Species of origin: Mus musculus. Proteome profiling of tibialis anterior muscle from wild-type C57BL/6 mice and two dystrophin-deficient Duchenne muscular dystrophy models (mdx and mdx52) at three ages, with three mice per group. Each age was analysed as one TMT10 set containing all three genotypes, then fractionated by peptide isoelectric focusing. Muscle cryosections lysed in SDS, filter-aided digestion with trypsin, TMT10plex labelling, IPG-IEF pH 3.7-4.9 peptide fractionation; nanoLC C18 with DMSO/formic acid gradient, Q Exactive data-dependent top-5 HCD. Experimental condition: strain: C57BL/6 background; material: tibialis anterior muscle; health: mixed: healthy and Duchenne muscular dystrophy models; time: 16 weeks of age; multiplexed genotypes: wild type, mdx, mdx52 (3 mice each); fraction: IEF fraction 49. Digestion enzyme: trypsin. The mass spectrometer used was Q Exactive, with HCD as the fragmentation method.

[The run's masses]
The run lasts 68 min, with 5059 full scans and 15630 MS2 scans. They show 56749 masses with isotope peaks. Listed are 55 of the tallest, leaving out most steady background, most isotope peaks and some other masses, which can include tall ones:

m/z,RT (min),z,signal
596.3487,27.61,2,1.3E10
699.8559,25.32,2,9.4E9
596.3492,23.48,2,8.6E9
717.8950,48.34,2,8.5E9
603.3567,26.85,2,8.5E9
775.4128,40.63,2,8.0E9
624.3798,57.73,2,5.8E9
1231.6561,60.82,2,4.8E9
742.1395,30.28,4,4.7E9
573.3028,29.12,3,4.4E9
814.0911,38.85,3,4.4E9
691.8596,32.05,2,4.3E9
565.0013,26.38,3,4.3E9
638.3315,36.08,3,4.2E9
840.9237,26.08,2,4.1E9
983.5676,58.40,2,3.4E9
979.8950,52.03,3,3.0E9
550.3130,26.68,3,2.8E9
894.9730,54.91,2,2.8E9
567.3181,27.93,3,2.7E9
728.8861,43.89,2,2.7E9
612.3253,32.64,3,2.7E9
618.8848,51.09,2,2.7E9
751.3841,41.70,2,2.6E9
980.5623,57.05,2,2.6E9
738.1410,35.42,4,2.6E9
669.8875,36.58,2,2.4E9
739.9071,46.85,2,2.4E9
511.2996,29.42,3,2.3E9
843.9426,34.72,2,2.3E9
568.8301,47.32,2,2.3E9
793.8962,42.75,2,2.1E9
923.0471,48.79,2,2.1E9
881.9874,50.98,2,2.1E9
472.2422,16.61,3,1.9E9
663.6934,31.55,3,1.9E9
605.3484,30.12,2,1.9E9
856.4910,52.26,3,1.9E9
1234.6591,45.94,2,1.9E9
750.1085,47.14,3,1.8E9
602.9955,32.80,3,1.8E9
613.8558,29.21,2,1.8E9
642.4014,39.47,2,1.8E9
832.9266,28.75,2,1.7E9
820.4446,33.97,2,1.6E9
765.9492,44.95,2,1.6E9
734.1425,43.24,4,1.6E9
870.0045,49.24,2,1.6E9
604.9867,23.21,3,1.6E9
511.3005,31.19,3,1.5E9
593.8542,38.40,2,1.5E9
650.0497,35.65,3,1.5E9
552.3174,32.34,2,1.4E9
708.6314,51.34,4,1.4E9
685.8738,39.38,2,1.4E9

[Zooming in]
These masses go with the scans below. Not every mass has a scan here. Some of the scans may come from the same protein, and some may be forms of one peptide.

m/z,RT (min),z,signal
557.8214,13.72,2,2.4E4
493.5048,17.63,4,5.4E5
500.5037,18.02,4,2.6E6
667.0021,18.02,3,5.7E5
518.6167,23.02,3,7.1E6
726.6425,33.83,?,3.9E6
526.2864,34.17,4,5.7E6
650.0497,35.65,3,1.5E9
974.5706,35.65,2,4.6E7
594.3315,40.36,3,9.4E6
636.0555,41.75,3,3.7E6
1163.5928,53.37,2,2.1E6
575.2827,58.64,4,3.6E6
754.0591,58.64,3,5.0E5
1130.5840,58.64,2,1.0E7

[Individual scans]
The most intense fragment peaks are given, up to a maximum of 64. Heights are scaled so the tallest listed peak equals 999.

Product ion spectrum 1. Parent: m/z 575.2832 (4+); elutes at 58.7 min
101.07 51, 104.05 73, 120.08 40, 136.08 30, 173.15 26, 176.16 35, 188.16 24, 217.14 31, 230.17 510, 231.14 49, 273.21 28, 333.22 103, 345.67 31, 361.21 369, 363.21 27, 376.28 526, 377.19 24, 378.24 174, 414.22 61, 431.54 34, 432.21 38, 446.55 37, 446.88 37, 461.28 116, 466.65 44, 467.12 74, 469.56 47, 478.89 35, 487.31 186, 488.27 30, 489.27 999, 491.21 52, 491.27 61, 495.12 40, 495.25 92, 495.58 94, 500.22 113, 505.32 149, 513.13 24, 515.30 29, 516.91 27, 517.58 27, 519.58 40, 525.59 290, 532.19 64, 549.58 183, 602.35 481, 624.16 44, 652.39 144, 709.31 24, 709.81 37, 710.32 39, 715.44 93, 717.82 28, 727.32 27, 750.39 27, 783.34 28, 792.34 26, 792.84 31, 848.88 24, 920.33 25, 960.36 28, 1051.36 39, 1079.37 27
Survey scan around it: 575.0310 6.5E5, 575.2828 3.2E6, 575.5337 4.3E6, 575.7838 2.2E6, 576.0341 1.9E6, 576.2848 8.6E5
Best candidate: [+229.1629]-MQLIMLC[+57.0215]YNPDFEK[+229.1629], carrying a calcium ion in place of two protons (+37.947 Da) at an undetermined site, 90%
Source protein: Glutathione S-transferase Mu 1 (Gstm1, P10649)
What each peak is: immonium Q (101.07); immonium M (104.05); immonium F (120.08); immonium Y (136.08); cleaved tag (230.17); a1 (333.22); b1 (361.21); y1 (376.28); a2 (461.28); y2-H2O (487.31); b2 (489.27); y6-NH3++ (500.22); y2 (505.32); b3 (602.35); y3 (652.39); b4 (715.44); y9-H2O++ (717.82); y10-H2O++ (783.34); y10++ (792.34); y10++ M+1 (792.84); y11++ (848.88)

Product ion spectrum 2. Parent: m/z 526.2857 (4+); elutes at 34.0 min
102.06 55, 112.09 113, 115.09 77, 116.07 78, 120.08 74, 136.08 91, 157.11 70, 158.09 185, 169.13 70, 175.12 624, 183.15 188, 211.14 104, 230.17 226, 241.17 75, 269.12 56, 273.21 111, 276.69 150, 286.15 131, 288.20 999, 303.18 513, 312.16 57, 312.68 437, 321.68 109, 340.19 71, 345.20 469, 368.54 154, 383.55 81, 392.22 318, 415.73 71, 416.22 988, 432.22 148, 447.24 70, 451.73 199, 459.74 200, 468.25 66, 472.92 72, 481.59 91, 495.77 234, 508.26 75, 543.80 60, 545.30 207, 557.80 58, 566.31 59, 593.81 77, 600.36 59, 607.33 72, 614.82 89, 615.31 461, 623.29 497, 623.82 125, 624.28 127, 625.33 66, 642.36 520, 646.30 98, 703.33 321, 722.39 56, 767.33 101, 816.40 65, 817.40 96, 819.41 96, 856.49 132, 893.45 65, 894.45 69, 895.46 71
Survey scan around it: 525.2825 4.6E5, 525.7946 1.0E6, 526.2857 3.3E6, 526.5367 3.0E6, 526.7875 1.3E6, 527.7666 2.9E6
Best candidate: [+229.1629]-DYDRRPVDITPLEQR, 99%
Source protein: Coiled-coil domain-containing protein 90B, mitochondrial (Ccdc90b, Q8C3X2)
What each peak is: immonium E (102.06); immonium R-NH3 (112.09); immonium Y (136.08); y1-H2O (157.11); y1-NH3 (158.09); y1 (175.12); internal-PL-CO (183.15); internal-PL (211.14); cleaved tag (230.17); y2-NH3 (286.15); y2 (303.18); internal-PVD (312.16); y5++ (321.68); internal-PLE (340.19); b1 (345.20); b8+++ (416.22); y3 (432.22); b5-NH3++ (459.74); b5++ (468.25); b2 (508.26); y4 (545.30); b7-NH3++ (557.80); b7++ (566.31); b8-H2O++ (614.82); b8-NH3++ (615.31); b3 (623.29); b8++ (623.82); y5-NH3 (625.33); y5 (642.36); y7 (856.49)

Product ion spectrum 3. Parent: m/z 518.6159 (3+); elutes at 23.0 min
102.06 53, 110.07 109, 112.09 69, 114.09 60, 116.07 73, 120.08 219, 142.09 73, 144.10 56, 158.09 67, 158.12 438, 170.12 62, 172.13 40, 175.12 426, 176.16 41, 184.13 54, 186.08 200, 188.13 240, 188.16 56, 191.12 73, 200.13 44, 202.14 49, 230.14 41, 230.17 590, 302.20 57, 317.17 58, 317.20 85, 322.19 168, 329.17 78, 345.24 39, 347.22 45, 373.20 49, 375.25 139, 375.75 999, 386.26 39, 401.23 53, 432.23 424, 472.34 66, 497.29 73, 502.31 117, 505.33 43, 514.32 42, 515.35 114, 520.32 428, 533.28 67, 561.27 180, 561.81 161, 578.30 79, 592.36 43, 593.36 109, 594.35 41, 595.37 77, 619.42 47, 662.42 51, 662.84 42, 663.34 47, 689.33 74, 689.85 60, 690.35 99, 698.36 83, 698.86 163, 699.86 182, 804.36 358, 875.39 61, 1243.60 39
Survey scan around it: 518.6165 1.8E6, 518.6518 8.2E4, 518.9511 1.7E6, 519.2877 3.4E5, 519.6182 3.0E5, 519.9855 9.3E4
Best candidate: [+229.1629]-SDEQDAFK[+229.1629]R, 99%
Source protein: procollagen-proline 4-dioxygenase (P4ha2, Q5SX75)
What each peak is: immonium E (102.06); immonium R-NH3 (112.09); immonium F (120.08); y1-NH3 (158.09); y1 (175.12); cleaved tag (230.17); b1 (317.20); y4++ (375.75); b2 (432.23); y6++ (497.29); internal-FK[+229.1629] (505.33); y2-NH3 (515.35); a3 (533.28); b3 (561.27); y7++ (561.81); y3-NH3 (662.42); b4 (689.33); b5 (804.36); b6 (875.39)

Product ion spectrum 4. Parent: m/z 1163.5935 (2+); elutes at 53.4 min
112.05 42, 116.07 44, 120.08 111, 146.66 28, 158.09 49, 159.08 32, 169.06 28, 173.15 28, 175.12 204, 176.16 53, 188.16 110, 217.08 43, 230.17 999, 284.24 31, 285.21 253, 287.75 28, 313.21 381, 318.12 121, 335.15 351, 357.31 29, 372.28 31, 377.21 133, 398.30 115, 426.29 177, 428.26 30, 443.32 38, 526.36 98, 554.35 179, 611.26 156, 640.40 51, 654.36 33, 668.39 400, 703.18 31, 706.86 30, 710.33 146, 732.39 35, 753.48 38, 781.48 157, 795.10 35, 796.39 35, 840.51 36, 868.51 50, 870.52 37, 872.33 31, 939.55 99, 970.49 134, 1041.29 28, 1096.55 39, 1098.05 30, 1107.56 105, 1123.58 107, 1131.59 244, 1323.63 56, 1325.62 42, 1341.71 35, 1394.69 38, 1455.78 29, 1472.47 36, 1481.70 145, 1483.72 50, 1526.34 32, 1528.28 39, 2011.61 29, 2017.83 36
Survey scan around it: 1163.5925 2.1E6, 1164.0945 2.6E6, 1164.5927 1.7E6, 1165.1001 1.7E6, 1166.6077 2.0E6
Best candidate: [+229.1629]-M[+15.9949]LQNLSASEGQLVVFEC[+57.0215]R, 99%
Source protein: Myopalladin (Mypn, Q5DTJ9)
What each peak is: immonium F (120.08); y1-NH3 (158.09); y1 (175.12); cleaved tag (230.17); y2-NH3 (318.12); y2 (335.15); b1 (377.21); b2-CH4SO (426.29); b3-CH4SO (554.35); y4 (611.26); b4-CH4SO (668.39); y5 (710.33); b4 (732.39); b5-CH4SO (781.48); b6-CH4SO (868.51); b7-CH4SO (939.55); y9 (1107.56); precursor-CH4SO++ (1131.59); y11 (1323.63); y13 (1481.70)

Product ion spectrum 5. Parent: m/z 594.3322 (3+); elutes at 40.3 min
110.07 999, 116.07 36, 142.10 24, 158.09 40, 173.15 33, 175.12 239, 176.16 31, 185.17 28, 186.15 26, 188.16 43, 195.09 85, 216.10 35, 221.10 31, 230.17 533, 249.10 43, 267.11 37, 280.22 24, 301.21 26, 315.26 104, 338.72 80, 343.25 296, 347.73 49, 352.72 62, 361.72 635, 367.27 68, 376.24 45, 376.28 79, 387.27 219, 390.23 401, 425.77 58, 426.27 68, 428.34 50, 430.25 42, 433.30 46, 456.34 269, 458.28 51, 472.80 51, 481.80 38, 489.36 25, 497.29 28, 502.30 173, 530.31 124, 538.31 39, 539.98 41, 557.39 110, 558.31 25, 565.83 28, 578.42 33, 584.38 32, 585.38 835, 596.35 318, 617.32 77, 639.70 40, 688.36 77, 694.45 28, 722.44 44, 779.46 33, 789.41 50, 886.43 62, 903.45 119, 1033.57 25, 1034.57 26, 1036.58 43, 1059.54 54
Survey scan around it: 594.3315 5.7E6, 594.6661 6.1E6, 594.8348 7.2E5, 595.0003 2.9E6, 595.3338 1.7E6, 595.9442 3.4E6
Best candidate: [+229.1629]-LIEHGVNTADDLVR, 99%
Source protein: Cytokine receptor-like factor 3 (Crlf3, Q9Z2L7)
What each peak is: immonium H (110.07); y1-NH3 (158.09); y1 (175.12); internal-HG (195.09); internal-NT (216.10); cleaved tag (230.17); internal-EH-H2O (249.10); internal-EH (267.11); a1 (315.26); b1 (343.25); b4-H2O++ (352.72); b4++ (361.72); y3 (387.27); b5++ (390.23); a2 (428.34); b2 (456.34); y4 (502.30); b8-H2O++ (538.31); a3 (557.39); b3 (585.38); y5 (617.32); y6 (688.36); a4 (694.45); b4 (722.44); b5 (779.46); y7 (789.41); y8-NH3 (886.43); y8 (903.45); y10 (1059.54)

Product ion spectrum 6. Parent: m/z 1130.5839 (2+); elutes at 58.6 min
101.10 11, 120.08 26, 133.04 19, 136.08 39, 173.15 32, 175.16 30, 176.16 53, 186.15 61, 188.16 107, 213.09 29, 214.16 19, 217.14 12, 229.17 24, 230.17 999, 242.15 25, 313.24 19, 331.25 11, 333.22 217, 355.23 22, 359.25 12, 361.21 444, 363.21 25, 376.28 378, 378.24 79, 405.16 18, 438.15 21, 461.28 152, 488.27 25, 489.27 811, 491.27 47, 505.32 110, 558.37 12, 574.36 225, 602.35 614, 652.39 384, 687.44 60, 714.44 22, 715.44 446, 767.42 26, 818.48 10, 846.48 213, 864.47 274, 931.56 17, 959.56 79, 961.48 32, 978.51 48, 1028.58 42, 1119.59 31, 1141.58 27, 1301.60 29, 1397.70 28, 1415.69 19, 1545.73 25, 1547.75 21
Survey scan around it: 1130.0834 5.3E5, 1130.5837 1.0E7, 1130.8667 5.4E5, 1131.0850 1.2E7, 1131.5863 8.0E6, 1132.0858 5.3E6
Compared with scan 1, the neutral mass is about 37.95 Da lighter. The peaks in common include that scan's b1, b2, b3, b4, y1, y2 and y3.
Best candidate: [+229.1629]-MQLIMLC[+57.0215]YNPDFEK[+229.1629], 99%
Source protein: Glutathione S-transferase Mu 1 (Gstm1, P10649)
What each peak is: immonium F (120.08); immonium C(cam) (133.04); immonium Y (136.08); internal-PD (213.09); internal-QL-CO (214.16); cleaved tag (230.17); internal-QL (242.15); a1 (333.22); internal-QLI (355.23); y1-NH3 (359.25); b1 (361.21); y1 (376.28); internal-MLC[+57.0215] (405.16); internal-C[+57.0215]YN (438.15); a2 (461.28); b2 (489.27); y2 (505.32); a3 (574.36); b3 (602.35); y3 (652.39); a4 (687.44); b4 (715.44); y4 (767.42); b5 (846.48); y5 (864.47); a6 (931.56); b6 (959.56); y6-NH3 (961.48); y6 (978.51); b7 (1119.59); y7 (1141.58); y8 (1301.60); y10 (1545.73)

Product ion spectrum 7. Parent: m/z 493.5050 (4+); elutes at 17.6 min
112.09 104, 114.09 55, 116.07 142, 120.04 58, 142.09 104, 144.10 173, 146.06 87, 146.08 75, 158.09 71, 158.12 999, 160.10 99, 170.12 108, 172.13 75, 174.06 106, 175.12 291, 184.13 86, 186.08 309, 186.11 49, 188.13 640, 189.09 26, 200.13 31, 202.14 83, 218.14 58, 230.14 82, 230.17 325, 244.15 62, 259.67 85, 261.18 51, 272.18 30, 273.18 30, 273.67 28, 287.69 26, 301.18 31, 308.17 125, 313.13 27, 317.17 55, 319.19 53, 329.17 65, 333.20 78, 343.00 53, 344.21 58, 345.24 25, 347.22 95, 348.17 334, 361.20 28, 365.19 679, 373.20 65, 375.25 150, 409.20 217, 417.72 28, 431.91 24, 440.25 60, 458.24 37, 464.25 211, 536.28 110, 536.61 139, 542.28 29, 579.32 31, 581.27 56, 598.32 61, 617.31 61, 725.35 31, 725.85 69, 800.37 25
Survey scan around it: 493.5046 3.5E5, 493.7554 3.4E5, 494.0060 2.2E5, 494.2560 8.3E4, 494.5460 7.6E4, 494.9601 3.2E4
Best candidate: [+229.1629]-NRDSDK[+229.1629]TDTDW[+3.9949]R, 90%
Source protein: Eukaryotic translation initiation factor 4B (Eif4b, Q8BGD9)
What each peak is: immonium R-NH3 (112.09); y1-NH3 (158.09); y1 (175.12); cleaved tag (230.17); b3++ (308.17); b1 (344.21); y2-NH3 (348.17); y2 (365.19); b5++ (409.20); b8+++ (464.25); b10+++ (536.28); b10+++ M+1 (536.61); b6-NH3++ (579.32); y4 (581.27); b3-NH3 (598.32); b5-NH3 (800.37)

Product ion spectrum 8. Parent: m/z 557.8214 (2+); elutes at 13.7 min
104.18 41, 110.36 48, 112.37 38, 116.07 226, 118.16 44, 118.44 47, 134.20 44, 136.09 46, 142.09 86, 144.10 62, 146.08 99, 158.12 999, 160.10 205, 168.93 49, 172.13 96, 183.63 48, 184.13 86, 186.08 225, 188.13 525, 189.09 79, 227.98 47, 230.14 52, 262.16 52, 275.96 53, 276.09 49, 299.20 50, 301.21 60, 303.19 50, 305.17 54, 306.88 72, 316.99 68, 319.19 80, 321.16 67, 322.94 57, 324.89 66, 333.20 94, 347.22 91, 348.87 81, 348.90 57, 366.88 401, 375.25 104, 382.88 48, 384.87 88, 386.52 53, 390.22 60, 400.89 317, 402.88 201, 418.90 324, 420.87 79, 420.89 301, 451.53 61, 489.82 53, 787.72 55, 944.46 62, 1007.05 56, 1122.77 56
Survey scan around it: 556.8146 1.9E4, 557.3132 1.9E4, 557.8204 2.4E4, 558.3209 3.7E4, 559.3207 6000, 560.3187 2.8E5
Best candidate: no reliable match

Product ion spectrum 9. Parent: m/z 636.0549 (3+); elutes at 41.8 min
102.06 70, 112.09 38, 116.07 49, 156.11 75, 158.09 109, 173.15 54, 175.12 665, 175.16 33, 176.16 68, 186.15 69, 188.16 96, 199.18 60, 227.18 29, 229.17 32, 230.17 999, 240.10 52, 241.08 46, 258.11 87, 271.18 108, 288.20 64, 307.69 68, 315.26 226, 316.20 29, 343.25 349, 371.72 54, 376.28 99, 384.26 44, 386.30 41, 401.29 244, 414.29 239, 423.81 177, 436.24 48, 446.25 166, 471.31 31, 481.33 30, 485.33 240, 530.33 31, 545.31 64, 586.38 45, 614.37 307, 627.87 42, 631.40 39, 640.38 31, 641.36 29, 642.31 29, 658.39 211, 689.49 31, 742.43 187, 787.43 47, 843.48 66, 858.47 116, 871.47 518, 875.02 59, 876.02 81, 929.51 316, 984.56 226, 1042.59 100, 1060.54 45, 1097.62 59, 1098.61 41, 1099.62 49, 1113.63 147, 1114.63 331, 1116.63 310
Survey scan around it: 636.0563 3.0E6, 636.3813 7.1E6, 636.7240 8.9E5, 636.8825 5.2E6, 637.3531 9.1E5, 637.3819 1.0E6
Best candidate: [+229.1629]-TDVLSAEDIK[+229.1629]K[+229.1629], 85%
Source protein: Parvalbumin alpha (Pvalb, P32848)
What each peak is: immonium E (102.06); cleaved tag (230.17); y1 (376.28); y3++ (423.81); b2 (446.25); y4++ (481.33); b3 (545.31); b8 (1060.54)

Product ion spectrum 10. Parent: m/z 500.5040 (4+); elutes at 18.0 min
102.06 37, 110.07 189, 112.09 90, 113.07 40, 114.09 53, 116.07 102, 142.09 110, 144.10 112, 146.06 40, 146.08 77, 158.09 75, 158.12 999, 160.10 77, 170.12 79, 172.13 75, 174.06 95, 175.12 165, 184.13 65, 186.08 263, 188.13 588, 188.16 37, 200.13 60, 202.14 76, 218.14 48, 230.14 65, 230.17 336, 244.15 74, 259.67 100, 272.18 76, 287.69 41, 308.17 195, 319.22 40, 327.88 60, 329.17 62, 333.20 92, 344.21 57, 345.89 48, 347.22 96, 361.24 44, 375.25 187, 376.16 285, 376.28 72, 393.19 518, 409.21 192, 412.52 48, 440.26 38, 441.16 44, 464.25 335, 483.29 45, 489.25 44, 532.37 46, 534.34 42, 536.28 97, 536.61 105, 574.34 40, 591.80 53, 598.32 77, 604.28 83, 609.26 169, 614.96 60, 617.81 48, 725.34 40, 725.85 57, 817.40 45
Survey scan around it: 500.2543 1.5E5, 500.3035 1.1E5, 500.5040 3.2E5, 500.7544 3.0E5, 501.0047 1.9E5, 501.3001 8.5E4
Compared with scan 7, the neutral mass is about 28.00 Da heavier. Shared peaks include scan 7's b1, b3++, b5++, b8+++, b10+++ and y1. Moved by the same mass: scan 7's y2 to 393.19, y4 to 609.26.
Best candidate: [+229.1629]-NRDSDK[+229.1629]TDTDW[+31.9898]R, 90%
Source protein: Eukaryotic translation initiation factor 4B (Eif4b, Q8BGD9)
What each peak is: immonium R-NH3 (112.09); y1-NH3 (158.09); y1 (175.12); cleaved tag (230.17); b3++ (308.17); b1 (344.21); y2-NH3 (376.16); y2 (393.19); b5++ (409.21); b8+++ (464.25); b2-NH3 (483.29); b10+++ (536.28); b10+++ M+1 (536.61); internal-DK[+229.1629]T (574.34); y7++ (591.80); b3-NH3 (598.32); y4 (609.26); b5 (817.40)

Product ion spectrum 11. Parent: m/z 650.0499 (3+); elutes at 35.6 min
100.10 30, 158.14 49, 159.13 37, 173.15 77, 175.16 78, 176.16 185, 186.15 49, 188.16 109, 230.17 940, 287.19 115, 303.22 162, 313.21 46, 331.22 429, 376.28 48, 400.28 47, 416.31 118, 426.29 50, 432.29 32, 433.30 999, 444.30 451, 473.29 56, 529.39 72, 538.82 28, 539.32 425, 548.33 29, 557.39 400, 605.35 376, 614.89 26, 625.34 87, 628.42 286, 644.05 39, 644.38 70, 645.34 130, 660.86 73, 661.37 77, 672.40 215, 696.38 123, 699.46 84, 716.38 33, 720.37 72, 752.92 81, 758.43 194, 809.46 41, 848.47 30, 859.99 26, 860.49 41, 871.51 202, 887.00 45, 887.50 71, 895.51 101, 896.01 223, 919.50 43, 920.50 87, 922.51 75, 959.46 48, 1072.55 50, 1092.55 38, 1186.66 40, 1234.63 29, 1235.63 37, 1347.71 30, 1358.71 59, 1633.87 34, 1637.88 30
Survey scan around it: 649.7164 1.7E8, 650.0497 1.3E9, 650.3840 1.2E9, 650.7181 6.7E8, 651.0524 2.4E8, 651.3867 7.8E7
Best candidate: [+229.1629]-TLLAAGDK[+229.1629]DGDGK[+229.1629], 99%
Source protein: Parvalbumin alpha (Pvalb, P32848)
What each peak is: cleaved tag (230.17); a1 (303.22); b1 (331.22); y1 (376.28); a2 (416.31); b2-H2O (426.29); y2 (433.30); b2 (444.30); internal-DK[+229.1629] (473.29); a3 (529.39); y6++ (539.32); y3 (548.33); b3 (557.39); y4 (605.35); b8++ (614.89); y8++ (625.34); b4 (628.42); precursor-H2O+++ (644.05); precursor-H2O+++ M+1 (644.38); internal-GDK[+229.1629]D (645.34); y9++ (660.86); y9++ M+1 (661.37); b9++ (672.40); y10++ (696.38); b5 (699.46); y5 (720.37); y11++ (752.92); b11++ (758.43); y12++ (809.46); b7 (871.51)

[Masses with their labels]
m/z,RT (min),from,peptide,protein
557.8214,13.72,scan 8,unassigned,-
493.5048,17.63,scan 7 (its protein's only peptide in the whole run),[+229.1629]-NRDSDK[+229.1629]TDTDW[+3.9949]R,Eif4b (rests on one peptide)
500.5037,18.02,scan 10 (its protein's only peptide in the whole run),[+229.1629]-NRDSDK[+229.1629]TDTDW[+31.9898]R,Eif4b (rests on one peptide)
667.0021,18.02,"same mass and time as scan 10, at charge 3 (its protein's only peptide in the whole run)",[+229.1629]-NRDSDK[+229.1629]TDTDW[+31.9898]R,Eif4b (rests on one peptide)
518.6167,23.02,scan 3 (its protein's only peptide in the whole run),[+229.1629]-SDEQDAFK[+229.1629]R,P4ha2 (rests on one peptide)
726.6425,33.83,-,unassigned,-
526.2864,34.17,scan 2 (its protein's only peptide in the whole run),[+229.1629]-DYDRRPVDITPLEQR,Ccdc90b (rests on one peptide)
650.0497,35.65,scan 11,[+229.1629]-TLLAAGDK[+229.1629]DGDGK[+229.1629],Pvalb
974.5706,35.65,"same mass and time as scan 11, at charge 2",[+229.1629]-TLLAAGDK[+229.1629]DGDGK[+229.1629],Pvalb
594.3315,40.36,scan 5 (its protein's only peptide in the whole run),[+229.1629]-LIEHGVNTADDLVR,Crlf3 (rests on one peptide)
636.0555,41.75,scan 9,[+229.1629]-TDVLSAEDIK[+229.1629]K[+229.1629],Pvalb
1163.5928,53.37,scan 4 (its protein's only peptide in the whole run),[+229.1629]-M[+15.9949]LQNLSASEGQLVVFEC[+57.0215]R,Mypn (rests on one peptide)
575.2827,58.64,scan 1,[+229.1629]-MQLIMLC[+57.0215]YNPDFEK[+229.1629] + a calcium ion in place of two protons (+37.947 Da) (site open),Gstm1
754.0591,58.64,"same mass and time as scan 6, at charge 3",[+229.1629]-MQLIMLC[+57.0215]YNPDFEK[+229.1629],Gstm1
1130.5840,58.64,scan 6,[+229.1629]-MQLIMLC[+57.0215]YNPDFEK[+229.1629],Gstm1

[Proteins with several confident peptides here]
- Scans 9 and 11: 2 peptides of Parvalbumin alpha (Pvalb, P32848). These scans cover residues 4-14 and 85-97 of its 110 residues.